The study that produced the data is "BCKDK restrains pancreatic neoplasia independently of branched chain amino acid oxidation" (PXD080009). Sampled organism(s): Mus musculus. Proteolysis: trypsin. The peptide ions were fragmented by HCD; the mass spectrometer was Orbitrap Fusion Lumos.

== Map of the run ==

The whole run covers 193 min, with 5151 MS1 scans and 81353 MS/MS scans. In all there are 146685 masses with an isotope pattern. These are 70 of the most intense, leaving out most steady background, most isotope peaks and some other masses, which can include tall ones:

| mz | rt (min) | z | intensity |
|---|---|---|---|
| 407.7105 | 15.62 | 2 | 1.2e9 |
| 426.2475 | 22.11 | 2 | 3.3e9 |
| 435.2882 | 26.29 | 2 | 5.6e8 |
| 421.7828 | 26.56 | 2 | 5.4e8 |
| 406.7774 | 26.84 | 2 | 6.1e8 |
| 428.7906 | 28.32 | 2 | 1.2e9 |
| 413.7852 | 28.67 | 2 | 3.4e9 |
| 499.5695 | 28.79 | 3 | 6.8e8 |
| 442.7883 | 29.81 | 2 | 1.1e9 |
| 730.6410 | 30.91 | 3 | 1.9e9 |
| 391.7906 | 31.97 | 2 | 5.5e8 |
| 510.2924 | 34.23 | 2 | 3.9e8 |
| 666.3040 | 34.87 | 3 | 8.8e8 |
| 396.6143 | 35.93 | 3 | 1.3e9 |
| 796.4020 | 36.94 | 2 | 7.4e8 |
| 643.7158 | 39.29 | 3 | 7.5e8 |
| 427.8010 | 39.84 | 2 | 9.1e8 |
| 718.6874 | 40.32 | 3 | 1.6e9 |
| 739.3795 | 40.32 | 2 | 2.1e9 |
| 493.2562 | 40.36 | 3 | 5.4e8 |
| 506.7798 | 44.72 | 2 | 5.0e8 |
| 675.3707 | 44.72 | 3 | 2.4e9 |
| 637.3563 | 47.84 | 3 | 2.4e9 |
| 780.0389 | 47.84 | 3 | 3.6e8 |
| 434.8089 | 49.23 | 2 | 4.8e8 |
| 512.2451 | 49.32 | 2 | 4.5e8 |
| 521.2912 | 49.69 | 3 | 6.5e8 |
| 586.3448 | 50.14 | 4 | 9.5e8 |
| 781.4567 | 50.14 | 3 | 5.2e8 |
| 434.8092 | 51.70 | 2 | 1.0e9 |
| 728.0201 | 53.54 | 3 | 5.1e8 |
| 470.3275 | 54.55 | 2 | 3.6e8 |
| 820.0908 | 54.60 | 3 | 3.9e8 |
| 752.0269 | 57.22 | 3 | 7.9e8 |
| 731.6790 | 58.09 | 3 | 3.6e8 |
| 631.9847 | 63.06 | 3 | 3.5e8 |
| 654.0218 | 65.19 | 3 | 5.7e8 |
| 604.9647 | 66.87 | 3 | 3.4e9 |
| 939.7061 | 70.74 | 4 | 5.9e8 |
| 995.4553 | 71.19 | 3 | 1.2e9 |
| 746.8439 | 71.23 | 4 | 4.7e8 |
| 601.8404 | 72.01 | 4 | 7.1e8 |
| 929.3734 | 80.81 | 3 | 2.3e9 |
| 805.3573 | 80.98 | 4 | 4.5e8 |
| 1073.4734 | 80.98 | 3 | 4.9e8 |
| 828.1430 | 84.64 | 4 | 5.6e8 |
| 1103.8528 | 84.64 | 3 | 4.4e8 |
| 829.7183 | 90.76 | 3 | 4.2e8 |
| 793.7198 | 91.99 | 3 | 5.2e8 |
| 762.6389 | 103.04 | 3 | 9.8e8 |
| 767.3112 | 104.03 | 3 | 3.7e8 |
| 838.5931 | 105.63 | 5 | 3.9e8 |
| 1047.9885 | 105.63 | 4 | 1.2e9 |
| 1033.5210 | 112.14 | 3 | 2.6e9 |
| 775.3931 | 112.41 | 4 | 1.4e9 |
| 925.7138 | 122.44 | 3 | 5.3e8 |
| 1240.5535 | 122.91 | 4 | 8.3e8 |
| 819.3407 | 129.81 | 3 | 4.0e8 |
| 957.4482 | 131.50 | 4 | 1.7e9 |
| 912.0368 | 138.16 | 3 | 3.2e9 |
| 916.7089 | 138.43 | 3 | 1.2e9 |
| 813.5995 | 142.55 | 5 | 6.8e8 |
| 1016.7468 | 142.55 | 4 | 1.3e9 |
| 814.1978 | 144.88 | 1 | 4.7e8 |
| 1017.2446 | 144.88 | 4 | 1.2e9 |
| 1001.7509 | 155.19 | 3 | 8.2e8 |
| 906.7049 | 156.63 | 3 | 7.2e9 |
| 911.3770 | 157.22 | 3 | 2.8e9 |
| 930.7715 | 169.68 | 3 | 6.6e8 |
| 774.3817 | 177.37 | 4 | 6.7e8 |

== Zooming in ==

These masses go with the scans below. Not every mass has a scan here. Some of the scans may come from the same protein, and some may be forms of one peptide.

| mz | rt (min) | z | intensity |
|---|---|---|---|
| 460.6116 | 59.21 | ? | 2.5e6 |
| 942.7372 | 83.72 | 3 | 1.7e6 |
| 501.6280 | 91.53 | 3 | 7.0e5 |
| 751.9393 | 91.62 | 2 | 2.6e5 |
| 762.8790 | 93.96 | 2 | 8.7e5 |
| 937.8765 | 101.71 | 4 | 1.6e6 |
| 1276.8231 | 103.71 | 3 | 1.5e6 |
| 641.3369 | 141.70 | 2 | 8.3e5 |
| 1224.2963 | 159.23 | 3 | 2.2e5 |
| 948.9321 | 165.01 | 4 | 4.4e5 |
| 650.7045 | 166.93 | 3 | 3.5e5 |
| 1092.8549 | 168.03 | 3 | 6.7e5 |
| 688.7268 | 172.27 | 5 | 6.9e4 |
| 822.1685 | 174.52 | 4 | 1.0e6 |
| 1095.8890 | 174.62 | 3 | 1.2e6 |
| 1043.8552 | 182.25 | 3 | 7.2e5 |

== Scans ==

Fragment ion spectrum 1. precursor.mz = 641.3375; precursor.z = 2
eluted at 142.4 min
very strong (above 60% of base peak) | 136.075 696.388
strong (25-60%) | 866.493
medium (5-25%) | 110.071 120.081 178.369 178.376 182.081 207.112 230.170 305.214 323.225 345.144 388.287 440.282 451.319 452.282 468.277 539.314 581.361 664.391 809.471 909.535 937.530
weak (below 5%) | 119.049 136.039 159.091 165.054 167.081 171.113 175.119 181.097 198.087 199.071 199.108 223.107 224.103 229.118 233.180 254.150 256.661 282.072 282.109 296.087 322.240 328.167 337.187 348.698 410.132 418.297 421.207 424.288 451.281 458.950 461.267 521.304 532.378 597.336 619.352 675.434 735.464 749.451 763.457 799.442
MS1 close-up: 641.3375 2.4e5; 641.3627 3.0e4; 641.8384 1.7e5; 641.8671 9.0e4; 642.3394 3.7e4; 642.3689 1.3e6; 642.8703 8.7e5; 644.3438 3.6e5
ID: (+304.21)-YLDLGAYY
Posterior probability: 0.99
Lower-ranked matches: none found
Protein: NADH dehydrogenase [ubiquinone] 1 beta subcomplex subunit 10 (Ndufb10, Q9DCS9)
Labelled peaks: 136.075 -> immonium Y, 171.113 -> internal LG, 182.081 -> y1, 229.118 -> internal LD, 305.214 -> tag ion, 345.144 -> y2, 440.282 -> a1, 468.277 -> b1, 581.361 -> b2, 696.388 -> b3, 809.471 -> b4, 866.493 -> b5, 909.535 -> a6, 937.530 -> b6

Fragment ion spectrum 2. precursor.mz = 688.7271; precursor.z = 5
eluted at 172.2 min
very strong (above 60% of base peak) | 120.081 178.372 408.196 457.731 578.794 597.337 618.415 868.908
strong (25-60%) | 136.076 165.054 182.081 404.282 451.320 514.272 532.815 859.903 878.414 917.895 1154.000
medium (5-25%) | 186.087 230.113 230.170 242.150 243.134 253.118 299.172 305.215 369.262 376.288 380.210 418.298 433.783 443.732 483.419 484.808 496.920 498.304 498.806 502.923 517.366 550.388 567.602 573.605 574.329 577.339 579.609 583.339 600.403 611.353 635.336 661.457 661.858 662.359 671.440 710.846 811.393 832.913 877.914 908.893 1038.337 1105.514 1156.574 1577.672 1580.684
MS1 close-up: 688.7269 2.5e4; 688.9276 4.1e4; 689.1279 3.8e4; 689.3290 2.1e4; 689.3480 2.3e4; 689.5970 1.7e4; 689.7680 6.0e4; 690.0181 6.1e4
ID: (+304.21)-DHEEVLEIPDRDS(+79.97)EEELENIIGQIAY
Posterior probability: 0.90
Lower-ranked matches: none found
Protein: Band 3 anion transport protein (Slc4a1, P04919)
Labelled peaks: 136.076 -> immonium Y, 182.081 -> y1, 253.118 -> y2, 299.172 -> internal IGQ, 305.215 -> tag ion, 408.196 -> b4 2+, 457.731 -> b5 2+, 514.272 -> b6 2+, 578.794 -> b7 2+, 635.336 -> b8 2+, 1154.000 -> b16 2+, 1156.574 -> b7

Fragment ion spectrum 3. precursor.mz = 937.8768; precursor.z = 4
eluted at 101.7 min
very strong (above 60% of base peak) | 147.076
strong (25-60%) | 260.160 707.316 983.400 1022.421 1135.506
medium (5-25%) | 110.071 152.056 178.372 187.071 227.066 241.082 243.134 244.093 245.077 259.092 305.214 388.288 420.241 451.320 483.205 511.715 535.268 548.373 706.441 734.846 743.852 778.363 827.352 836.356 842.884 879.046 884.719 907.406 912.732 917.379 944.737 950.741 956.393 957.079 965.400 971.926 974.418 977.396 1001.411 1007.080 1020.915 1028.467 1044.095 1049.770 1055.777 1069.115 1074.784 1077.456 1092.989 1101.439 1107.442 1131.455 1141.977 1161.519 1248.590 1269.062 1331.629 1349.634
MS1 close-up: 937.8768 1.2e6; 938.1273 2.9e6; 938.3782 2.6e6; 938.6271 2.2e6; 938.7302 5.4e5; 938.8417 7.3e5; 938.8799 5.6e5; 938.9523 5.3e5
ID: (+304.21)-DDGDEEGLLTHS(+79.97)EEELEHSQDT(+79.97)DAEDGALQ
Posterior probability: 0.75
Lower-ranked matches: (+304.21)-DDGDEEGLLTHS(+79.97)EEELEHS(+79.97)QDTDAEDGALQ (0.15); (+304.21)-DDGDEEGLLT(+79.97)HSEEELEHSQDT(+79.97)DAEDGALQ (0.05)
The doubt is over which residue is modified.
Protein: RNA-binding protein Raly (Raly, Q64012)
Labelled peaks for the leading candidate: 110.071 -> immonium H, 147.076 -> y1, 187.071 -> internal EG, 227.066 -> internal DE-H2O, 241.082 -> internal EE-H2O, 243.134 -> y2-NH3, 244.093 -> internal QD, 245.077 -> internal DE, 259.092 -> internal EE, 260.160 -> y2, 305.214 -> tag ion, 420.241 -> b1, 535.268 -> b2, 707.316 -> b4, 734.846 -> b11-H2O 2+, 743.852 -> b11 2+, 778.363 -> b12-H3PO4 2+, 827.352 -> b12 2+, 836.356 -> b5, 842.884 -> b13-H3PO4 2+, 907.406 -> b14-H3PO4 2+, 917.379 -> b21 3+, 956.393 -> b14 2+, 965.400 -> b6, 971.926 -> b15-H3PO4 2+, 1020.915 -> b15 2+, 1022.421 -> b7, 1028.467 -> b16-H3PO4 2+, 1077.456 -> b16 2+, 1092.989 -> b17-H3PO4 2+, 1135.506 -> b8, 1141.977 -> b17 2+, 1161.519 -> b18-H3PO4 2+, 1248.590 -> b9, 1269.062 -> b20-H3PO4 2+, 1331.629 -> b10-H2O, 1349.634 -> b10

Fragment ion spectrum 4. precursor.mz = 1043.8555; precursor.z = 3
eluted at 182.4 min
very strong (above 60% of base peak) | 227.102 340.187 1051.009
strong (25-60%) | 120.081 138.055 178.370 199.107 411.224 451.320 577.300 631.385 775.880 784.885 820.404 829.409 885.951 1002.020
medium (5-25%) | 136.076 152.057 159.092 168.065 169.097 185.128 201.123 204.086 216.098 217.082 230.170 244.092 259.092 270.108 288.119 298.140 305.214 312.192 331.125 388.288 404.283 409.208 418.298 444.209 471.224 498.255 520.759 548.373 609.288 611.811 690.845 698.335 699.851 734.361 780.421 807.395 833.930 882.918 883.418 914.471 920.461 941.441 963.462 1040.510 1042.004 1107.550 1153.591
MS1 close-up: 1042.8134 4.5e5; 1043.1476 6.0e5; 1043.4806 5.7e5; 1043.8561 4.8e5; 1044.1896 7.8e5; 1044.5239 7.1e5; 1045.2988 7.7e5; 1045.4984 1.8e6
ID: (+304.21)-TRS(+79.97)PDVISSASTALSQDIPEIASEALS
Posterior probability: 0.85
Lower-ranked matches: something unlisted (0.15)
Protein: Enhancer of mRNA-decapping protein 4 (Edc4, Q3UJB9)
Labelled peaks: 201.123 -> y2-H2O, 270.108 -> internal ASE-H2O, 288.119 -> internal ASE, 305.214 -> tag ion, 331.125 -> internal SQD, 340.187 -> internal IPE, 411.224 -> internal PEIA, 444.209 -> internal LSQD, 471.224 -> b5 2+, 498.255 -> internal PEIAS, 520.759 -> b6 2+, 577.300 -> b7 2+, 611.811 -> b8-H2O 2+, 631.385 -> b3-H3PO4, 690.845 -> b10-H2O 2+, 699.851 -> b10 2+, 734.361 -> b11-H2O 2+, 780.421 -> b13-H3PO4 2+, 784.885 -> b12-H2O 2+, 820.404 -> b13-H2O 2+, 829.409 -> b13 2+, 885.951 -> b14 2+, 920.461 -> b15-H2O 2+, 941.441 -> b5, 1002.020 -> b17-H3PO4 2+, 1040.510 -> b6, 1042.004 -> b17-H2O 2+, 1051.009 -> b17 2+, 1107.550 -> b18 2+, 1153.591 -> b7

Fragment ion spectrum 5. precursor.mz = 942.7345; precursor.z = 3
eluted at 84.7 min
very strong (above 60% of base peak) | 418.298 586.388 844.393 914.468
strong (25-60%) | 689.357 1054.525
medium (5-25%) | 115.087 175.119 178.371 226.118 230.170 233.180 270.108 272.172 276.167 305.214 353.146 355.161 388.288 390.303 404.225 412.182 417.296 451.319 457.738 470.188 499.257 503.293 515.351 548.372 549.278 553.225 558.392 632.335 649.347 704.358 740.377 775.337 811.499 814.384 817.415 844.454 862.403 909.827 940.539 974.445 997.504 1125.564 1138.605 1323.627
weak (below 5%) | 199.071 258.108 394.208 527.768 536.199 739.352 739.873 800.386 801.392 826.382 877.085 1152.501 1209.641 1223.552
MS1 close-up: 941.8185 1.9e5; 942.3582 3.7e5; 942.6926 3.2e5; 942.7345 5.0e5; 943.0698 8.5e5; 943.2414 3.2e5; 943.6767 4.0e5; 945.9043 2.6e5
ID: (+304.21)-LPAPQEDT(+79.97)AS(+79.97)EAGT(+79.97)PQGEVQTR
Posterior probability: 0.95
Lower-ranked matches: none found
Protein: RNA-binding protein Raly (Raly, Q64012)
Labelled peaks: 175.119 -> y1, 226.118 -> internal PQ, 258.108 -> internal QE, 276.167 -> y2, 305.214 -> tag ion, 355.161 -> internal PQE, 390.303 -> a1, 394.208 -> internal PAPQ, 404.225 -> y3, 412.182 -> internal PQGE, 418.298 -> b1, 457.738 -> y8 2+, 470.188 -> internal PQED, 499.257 -> y9-H3PO4 2+, 503.293 -> y4, 515.351 -> b2, 527.768 -> y10-H3PO4 2+, 558.392 -> a3, 586.388 -> b3, 632.335 -> y5, 689.357 -> y6, 800.386 -> y7-NH3, 811.499 -> b5, 817.415 -> y7, 914.468 -> y8, 940.539 -> b6, 997.504 -> y9-H3PO4, 1054.525 -> y10-H3PO4, 1125.564 -> y11-H3PO4, 1138.605 -> b8-H3PO4, 1152.501 -> y10, 1209.641 -> b9-H3PO4, 1223.552 -> y11

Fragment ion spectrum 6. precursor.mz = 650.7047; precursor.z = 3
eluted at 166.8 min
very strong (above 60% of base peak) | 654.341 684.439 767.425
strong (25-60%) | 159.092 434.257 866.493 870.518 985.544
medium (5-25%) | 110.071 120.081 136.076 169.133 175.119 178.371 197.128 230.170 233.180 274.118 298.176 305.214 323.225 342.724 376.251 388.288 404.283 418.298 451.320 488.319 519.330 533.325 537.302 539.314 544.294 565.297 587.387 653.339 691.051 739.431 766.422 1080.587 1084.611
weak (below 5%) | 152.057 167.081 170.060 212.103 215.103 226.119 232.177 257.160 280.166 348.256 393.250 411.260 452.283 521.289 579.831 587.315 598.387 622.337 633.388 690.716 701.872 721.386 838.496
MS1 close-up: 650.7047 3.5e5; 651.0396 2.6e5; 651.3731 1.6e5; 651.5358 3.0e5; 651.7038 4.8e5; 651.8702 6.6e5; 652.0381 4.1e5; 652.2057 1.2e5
ID: (+304.21)-AYDLVVDWPVTLVR
Posterior probability: 0.99
Lower-ranked matches: none found
Protein: NADH dehydrogenase [ubiquinone] 1 beta subcomplex subunit 10 (Ndufb10, Q9DCS9)
Labelled peaks: 136.076 -> immonium Y, 159.092 -> immonium W, 169.133 -> internal PV-CO, 175.119 -> y1, 197.128 -> internal PV, 215.103 -> internal VD, 257.160 -> y2-NH3, 280.166 -> internal PVT-H2O, 298.176 -> internal PVT, 305.214 -> tag ion, 342.724 -> y6 2+, 348.256 -> a1, 376.251 -> b1, 411.260 -> internal PVTL, 488.319 -> y4, 539.314 -> b2, 587.387 -> y5, 654.341 -> b3, 684.439 -> y6, 739.431 -> a4, 767.425 -> b4, 838.496 -> a5, 866.493 -> b5, 870.518 -> y7, 985.544 -> y8, 1080.587 -> b7, 1084.611 -> y9

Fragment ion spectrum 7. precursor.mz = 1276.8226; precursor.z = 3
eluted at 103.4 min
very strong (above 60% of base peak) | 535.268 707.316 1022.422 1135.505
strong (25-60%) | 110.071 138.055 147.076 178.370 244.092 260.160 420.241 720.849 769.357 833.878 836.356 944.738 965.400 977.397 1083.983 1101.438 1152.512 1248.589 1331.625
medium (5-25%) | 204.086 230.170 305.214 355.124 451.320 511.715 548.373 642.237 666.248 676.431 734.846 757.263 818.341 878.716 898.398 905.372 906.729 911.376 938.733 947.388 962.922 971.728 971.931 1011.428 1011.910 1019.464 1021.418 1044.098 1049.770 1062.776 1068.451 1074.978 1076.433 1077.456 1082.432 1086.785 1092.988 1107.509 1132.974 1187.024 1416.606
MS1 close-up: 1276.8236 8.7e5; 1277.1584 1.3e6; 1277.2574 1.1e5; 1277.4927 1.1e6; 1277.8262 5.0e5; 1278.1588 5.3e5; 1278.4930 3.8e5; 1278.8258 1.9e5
ID: (+304.21)-DDGDEEGLLT(+79.97)HS(+79.97)EEELEHS(+79.97)QDTDAEDGALQ
Posterior probability: 0.65
Lower-ranked matches: (+304.21)-DDGDEEGLLT(+79.97)HS(+79.97)EEELEHSQDT(+79.97)DAEDGALQ (0.30)
The doubt is over which residue is modified.
Protein: RNA-binding protein Raly (Raly, Q64012)
Labelled peaks for the leading candidate: 110.071 -> immonium H, 147.076 -> y1, 244.092 -> internal QD, 260.160 -> y2, 305.214 -> tag ion, 420.241 -> b1, 535.268 -> b2, 707.316 -> b4, 734.846 -> b11-H3PO4 2+, 836.356 -> b5, 947.388 -> b6-H2O, 965.400 -> b6, 1011.910 -> b15-H3PO4 2+, 1022.422 -> b7, 1068.451 -> b16-H3PO4 2+, 1107.509 -> a8, 1132.974 -> b17-H3PO4 2+, 1135.505 -> b8, 1248.589 -> b9, 1331.625 -> b10-H3PO4

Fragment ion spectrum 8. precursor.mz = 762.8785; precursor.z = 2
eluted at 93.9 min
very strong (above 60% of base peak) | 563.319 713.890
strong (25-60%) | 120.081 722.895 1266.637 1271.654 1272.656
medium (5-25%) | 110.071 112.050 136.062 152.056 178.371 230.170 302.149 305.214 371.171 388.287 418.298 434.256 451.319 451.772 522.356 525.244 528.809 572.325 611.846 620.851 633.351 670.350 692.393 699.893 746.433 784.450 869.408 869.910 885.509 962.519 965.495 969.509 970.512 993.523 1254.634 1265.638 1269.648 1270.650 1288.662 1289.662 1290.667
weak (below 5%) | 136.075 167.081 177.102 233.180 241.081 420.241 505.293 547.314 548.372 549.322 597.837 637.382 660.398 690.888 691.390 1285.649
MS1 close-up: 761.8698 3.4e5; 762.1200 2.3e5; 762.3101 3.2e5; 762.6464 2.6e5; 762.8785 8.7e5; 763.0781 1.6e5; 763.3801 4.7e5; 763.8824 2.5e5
ID: (+304.21)-EAQLRPGS(+79.97)PW
Posterior probability: 0.99
Lower-ranked matches: none found
Protein: Trafficking protein, kinesin binding 1 (Trak1, A0A1B0GRP1)
Labelled peaks: 302.149 -> y2, 305.214 -> tag ion, 371.171 -> y3-H3PO4, 434.256 -> b1, 451.772 -> b5 2+, 505.293 -> b2, 525.244 -> y5-H3PO4, 528.809 -> b7 2+, 563.319 -> b8-H3PO4 2+, 611.846 -> b9-H3PO4 2+, 633.351 -> b3, 713.890 -> precursor-H3PO4 2+, 746.433 -> b4, 885.509 -> b5-NH3, 993.523 -> y9-H3PO4

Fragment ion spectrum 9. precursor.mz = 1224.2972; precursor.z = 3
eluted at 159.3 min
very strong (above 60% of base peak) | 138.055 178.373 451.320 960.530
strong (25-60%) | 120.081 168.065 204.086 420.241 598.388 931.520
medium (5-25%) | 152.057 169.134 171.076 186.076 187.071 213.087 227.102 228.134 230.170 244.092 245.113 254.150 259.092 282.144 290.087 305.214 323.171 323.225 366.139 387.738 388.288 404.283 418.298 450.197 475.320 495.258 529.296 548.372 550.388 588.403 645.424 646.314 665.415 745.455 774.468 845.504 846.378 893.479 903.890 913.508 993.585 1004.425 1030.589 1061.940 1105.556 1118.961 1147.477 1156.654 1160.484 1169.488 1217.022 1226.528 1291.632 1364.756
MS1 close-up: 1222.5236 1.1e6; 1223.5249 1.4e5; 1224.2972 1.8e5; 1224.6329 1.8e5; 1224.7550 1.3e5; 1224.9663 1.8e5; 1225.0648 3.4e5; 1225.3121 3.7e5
ID: (+304.21)-VALGEADPVGSMIVVDS(+79.97)PGQEELSQLDVK(+304.21)
Posterior probability: 0.55
Lower-ranked matches: (+304.21)-VALGEADPVGS(+79.97)MIVVDSPGQEELSQLDVK(+304.21) (0.35)
The doubt is over which residue is modified.
Protein: General transcription factor 3C polypeptide 2 (Gtf3c2, Q8BL74)
Labelled peaks for the leading candidate: 254.150 -> internal PVG, 305.214 -> tag ion, 404.283 -> b1, 451.320 -> y1, 475.320 -> b2, 550.388 -> y2, 588.403 -> b3, 645.424 -> b4, 665.415 -> y3, 774.468 -> b5, 845.504 -> b6, 960.530 -> b7, 993.585 -> y6, 1156.654 -> b9, 1364.756 -> y9

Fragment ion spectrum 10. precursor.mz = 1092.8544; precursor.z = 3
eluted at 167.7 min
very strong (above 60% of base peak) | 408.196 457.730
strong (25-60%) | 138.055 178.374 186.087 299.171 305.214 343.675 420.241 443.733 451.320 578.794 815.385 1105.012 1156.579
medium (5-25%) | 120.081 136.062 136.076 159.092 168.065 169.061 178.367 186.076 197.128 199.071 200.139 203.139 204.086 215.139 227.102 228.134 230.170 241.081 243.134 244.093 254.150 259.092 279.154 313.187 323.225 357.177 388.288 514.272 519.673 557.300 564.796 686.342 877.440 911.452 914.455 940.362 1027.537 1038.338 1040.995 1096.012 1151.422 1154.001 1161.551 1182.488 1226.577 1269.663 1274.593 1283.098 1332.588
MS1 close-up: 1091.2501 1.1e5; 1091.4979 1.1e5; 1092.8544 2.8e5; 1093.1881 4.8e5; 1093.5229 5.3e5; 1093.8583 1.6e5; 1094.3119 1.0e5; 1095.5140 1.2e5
Against scan 2, the neutral mass is about 163.06 Da lighter. Recurring here: that scan's b4 2+, b5 2+, b6 2+, b7, b7 2+ and b16 2+.
ID: (+304.21)-DHEEVLEIPDRDS(+79.97)EEELENIIGQIA
Posterior probability: 0.99
Lower-ranked matches: none found
Protein: Band 3 anion transport protein (Slc4a1, P04919)
Labelled peaks: 186.087 -> internal GQ, 200.139 -> internal NI-CO, 203.139 -> y2, 215.139 -> internal LE-CO, 228.134 -> internal NI, 241.081 -> internal EE-H2O, 243.134 -> internal LE, 244.093 -> internal EN, 259.092 -> internal EE, 279.154 -> b2 2+, 299.171 -> internal IGQ, 305.214 -> tag ion, 313.187 -> y3-H2O, 343.675 -> b3 2+, 357.177 -> internal LEN, 408.196 -> b4 2+, 420.241 -> b1, 457.730 -> b5 2+, 514.272 -> b6 2+, 557.300 -> b2, 578.794 -> b7 2+, 686.342 -> b3, 815.385 -> b4, 911.452 -> b13-H3PO4 2+, 914.455 -> b5, 1027.537 -> b6, 1105.012 -> b16-H3PO4 2+, 1154.001 -> b16 2+, 1156.579 -> b7, 1161.551 -> b17-H3PO4 2+, 1269.663 -> b8, 1283.098 -> b19-H3PO4 2+

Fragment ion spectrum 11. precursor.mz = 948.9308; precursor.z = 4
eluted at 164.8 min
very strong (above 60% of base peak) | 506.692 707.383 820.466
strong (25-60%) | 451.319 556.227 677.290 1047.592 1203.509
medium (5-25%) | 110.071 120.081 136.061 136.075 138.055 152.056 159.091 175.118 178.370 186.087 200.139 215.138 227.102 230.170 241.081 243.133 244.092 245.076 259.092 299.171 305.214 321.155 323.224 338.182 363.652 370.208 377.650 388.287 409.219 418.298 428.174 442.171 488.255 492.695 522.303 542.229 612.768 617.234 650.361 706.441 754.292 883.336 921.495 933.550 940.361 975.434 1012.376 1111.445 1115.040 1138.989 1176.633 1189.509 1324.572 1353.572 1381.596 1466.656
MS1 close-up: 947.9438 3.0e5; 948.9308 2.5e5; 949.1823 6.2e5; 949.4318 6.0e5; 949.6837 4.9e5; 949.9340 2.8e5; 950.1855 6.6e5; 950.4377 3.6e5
ID: (+42.01)-GDMRDHEEVLEIPDRDS(+79.97)EEELENIIGQIAYR
Posterior probability: 0.99
Lower-ranked matches: none found
Protein: Band 3 anion transport protein (Slc4a1, P04919)
Labelled peaks: 110.071 -> immonium H, 136.075 -> immonium Y, 175.118 -> y1, 186.087 -> internal GQ, 215.138 -> internal LE-CO, 241.081 -> internal EE-H2O, 243.133 -> internal LE, 244.092 -> internal EN, 259.092 -> internal EE, 299.171 -> internal IGQ, 321.155 -> y2-NH3, 338.182 -> y2, 370.208 -> internal GQIA, 377.650 -> b6 2+, 409.219 -> y3, 442.171 -> b7 2+, 506.692 -> b8 2+, 522.303 -> y4, 556.227 -> b9 2+, 612.768 -> b10 2+, 617.234 -> b5, 650.361 -> y5, 677.290 -> b11 2+, 707.383 -> y6, 754.292 -> b6, 820.466 -> y7, 883.336 -> b7, 933.550 -> y8, 975.434 -> b16 2+, 1012.376 -> b8, 1047.592 -> y9, 1111.445 -> b9, 1115.040 -> y19-H3PO4 2+, 1138.989 -> b19-H3PO4 2+, 1176.633 -> y10, 1203.509 -> b20-H3PO4 2+, 1324.572 -> b22-H3PO4 2+, 1353.572 -> b11, 1381.596 -> b23-H3PO4 2+, 1466.656 -> b12

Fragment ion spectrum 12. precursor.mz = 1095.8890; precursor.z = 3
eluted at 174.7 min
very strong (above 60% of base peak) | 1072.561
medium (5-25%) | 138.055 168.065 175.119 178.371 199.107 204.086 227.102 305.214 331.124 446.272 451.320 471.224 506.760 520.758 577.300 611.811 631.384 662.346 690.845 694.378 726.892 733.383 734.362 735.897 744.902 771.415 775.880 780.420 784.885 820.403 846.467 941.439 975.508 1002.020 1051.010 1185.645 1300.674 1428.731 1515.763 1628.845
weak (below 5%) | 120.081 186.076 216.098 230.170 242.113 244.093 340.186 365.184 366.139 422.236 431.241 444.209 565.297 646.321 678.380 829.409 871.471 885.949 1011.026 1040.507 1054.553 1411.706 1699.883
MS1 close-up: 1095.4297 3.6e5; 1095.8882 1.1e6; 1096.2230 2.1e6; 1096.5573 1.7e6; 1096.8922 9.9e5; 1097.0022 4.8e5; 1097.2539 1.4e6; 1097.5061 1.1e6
Against scan 4, this peptide measures about 156.10 Da heavier. Recurring here: that scan's b5, b5 2+, b6, b6 2+, b7 2+, b13 2+, b14 2+ and b17 2+.
ID: (+304.21)-TRS(+79.97)PDVISSASTALSQDIPEIASEALSR
Posterior probability: 0.85
Lower-ranked matches: (+304.21)-T(+79.97)RSPDVISSASTALSQDIPEIASEALSR (0.10)
The doubt is over which residue is modified.
Protein: Enhancer of mRNA-decapping protein 4 (Edc4, Q3UJB9)
Labelled peaks for the leading candidate: 175.119 -> y1, 199.107 -> internal PE-CO, 216.098 -> internal SQ, 227.102 -> internal PE, 244.093 -> internal QD, 305.214 -> tag ion, 331.124 -> internal SQD, 340.186 -> internal IPE, 365.184 -> b3 2+, 422.236 -> b5-H3PO4 2+, 444.209 -> internal LSQD, 446.272 -> y4, 471.224 -> b5 2+, 520.758 -> b6 2+, 577.300 -> b7 2+, 611.811 -> b8-H2O 2+, 631.384 -> b3-H3PO4, 662.346 -> y6, 690.845 -> b10-H2O 2+, 694.378 -> b11-H3PO4 2+, 733.383 -> y7, 734.362 -> b11-H2O 2+, 744.902 -> b12-H3PO4 2+, 780.420 -> b13-H3PO4 2+, 784.885 -> b12-H2O 2+, 820.403 -> b13-H2O 2+, 829.409 -> b13 2+, 846.467 -> y8, 885.949 -> b14 2+, 941.439 -> b5, 975.508 -> y9, 1002.020 -> b17-H3PO4 2+, 1040.507 -> b6, 1051.010 -> b17 2+, 1054.553 -> y10-H2O, 1072.561 -> y10, 1185.645 -> y11, 1300.674 -> y12, 1411.706 -> y13-NH3, 1428.731 -> y13, 1515.763 -> y14, 1628.845 -> y15, 1699.883 -> y16

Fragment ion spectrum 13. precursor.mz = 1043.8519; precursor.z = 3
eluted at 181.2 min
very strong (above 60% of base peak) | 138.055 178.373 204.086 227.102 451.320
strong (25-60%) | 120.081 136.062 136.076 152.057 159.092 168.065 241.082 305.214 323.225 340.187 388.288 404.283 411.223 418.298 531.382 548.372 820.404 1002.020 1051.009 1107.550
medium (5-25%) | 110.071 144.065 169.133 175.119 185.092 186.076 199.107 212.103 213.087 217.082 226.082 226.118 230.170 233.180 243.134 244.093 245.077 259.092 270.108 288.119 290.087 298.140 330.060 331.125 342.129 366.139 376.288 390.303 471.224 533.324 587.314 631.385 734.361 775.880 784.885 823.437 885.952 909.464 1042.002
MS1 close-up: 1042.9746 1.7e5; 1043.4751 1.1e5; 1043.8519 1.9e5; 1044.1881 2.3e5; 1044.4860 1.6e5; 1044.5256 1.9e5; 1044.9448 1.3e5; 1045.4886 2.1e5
ID: (+304.21)-TRS(+79.97)PDVISSASTALSQDIPEIASEALS
Posterior probability: 0.30
Lower-ranked matches: (+304.21)-TRSPDVISSAS(+79.97)TALSQDIPEIASEALS (0.05); something unlisted (0.65)
The doubt is over which residue is modified.
Protein: Enhancer of mRNA-decapping protein 4 (Edc4, Q3UJB9), if the peptide is right
Labelled peaks for the leading candidate: 305.214 -> tag ion, 471.224 -> b5 2+, 631.385 -> b3-H3PO4, 734.361 -> b11-H2O 2+, 784.885 -> b12-H2O 2+, 820.404 -> b13-H2O 2+, 885.952 -> b14 2+, 1002.020 -> b17-H3PO4 2+, 1042.002 -> b17-H2O 2+, 1051.009 -> b17 2+, 1107.550 -> b18 2+

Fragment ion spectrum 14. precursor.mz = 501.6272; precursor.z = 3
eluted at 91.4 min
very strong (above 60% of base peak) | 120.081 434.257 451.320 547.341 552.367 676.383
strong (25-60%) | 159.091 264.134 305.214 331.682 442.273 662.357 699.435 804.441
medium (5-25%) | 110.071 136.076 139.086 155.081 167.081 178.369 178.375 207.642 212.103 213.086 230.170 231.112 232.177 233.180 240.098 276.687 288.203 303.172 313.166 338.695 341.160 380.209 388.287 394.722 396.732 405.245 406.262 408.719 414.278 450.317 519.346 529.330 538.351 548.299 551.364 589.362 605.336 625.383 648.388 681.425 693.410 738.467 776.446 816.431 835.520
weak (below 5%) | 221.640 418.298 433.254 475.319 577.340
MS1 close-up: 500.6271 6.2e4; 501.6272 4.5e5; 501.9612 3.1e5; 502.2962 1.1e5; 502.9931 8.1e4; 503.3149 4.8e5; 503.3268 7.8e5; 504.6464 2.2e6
ID: (+304.21)-ELEQFTK(+304.21)
Posterior probability: 0.98
Lower-ranked matches: none found
Protein: NADH dehydrogenase [ubiquinone] 1 beta subcomplex subunit 10 (Ndufb10, Q9DCS9)
Labelled peaks: 120.081 -> immonium F, 276.687 -> y2 2+, 305.214 -> tag ion, 405.245 -> y4-H2O 2+, 406.262 -> a1, 434.257 -> b1, 451.320 -> y1, 519.346 -> a2, 529.330 -> b2-H2O, 547.341 -> b2, 552.367 -> y2, 648.388 -> a3, 676.383 -> b3, 681.425 -> y3-H2O, 699.435 -> y3, 776.446 -> a4, 804.441 -> b4

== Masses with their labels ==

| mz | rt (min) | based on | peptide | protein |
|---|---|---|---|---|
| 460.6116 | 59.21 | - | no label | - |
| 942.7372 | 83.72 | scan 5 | (+304.21)-LPAPQEDT(+79.97)AS(+79.97)EAGT(+79.97)PQGEVQTR | Raly |
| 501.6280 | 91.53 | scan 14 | (+304.21)-ELEQFTK(+304.21) | Ndufb10 |
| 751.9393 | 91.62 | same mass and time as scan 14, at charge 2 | (+304.21)-ELEQFTK(+304.21) | Ndufb10 |
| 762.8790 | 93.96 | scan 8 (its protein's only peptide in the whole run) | (+304.21)-EAQLRPGS(+79.97)PW | Trak1 (rests on one peptide) |
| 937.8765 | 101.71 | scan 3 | (+304.21)-DDGDEEGLLTHS(+79.97)EEELEHSQDT(+79.97)DAEDGALQ (site uncertain) | Raly |
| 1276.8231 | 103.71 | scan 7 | (+304.21)-DDGDEEGLLT(+79.97)HS(+79.97)EEELEHS(+79.97)QDTDAEDGALQ (site uncertain) | Raly |
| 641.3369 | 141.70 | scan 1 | (+304.21)-YLDLGAYY | Ndufb10 |
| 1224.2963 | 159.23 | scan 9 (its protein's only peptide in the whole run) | (+304.21)-VALGEADPVGSMIVVDS(+79.97)PGQEELSQLDVK(+304.21) (site uncertain) | Gtf3c2 (rests on one peptide) |
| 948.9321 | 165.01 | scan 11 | (+42.01)-GDMRDHEEVLEIPDRDS(+79.97)EEELENIIGQIAYR | Slc4a1 |
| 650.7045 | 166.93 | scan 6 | (+304.21)-AYDLVVDWPVTLVR | Ndufb10 |
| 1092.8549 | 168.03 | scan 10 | (+304.21)-DHEEVLEIPDRDS(+79.97)EEELENIIGQIA | Slc4a1 |
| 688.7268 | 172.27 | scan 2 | (+304.21)-DHEEVLEIPDRDS(+79.97)EEELENIIGQIAY | Slc4a1 |
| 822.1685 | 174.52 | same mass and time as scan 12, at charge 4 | (+304.21)-TRS(+79.97)PDVISSASTALSQDIPEIASEALSR (site uncertain) | Edc4 |
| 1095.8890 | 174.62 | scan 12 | (+304.21)-TRS(+79.97)PDVISSASTALSQDIPEIASEALSR (site uncertain) | Edc4 |
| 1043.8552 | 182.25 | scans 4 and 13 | (+304.21)-TRS(+79.97)PDVISSASTALSQDIPEIASEALS | Edc4 |

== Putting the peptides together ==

- Scans 1, 6 and 14: 3 peptides of NADH dehydrogenase [ubiquinone] 1 beta subcomplex subunit 10 (Ndufb10, Q9DCS9). These scans cover residues 36-49, 128-134 and 143-150 of its 176 residues.
- Scans 2, 10 and 11: 3 peptides of Band 3 anion transport protein (Slc4a1, P04919). These scans cover residues 2-32 of its 929 residues.
- Scans 3, 5 and 7: 2 peptides of RNA-binding protein Raly (Raly, Q64012). These scans cover residues 261-312 of its 312 residues.
- Scans 4 and 12: 2 peptides of Enhancer of mRNA-decapping protein 4 (Edc4, Q3UJB9). These scans cover residues 731-758 of its 1406 residues. Scan 13 may belong here too.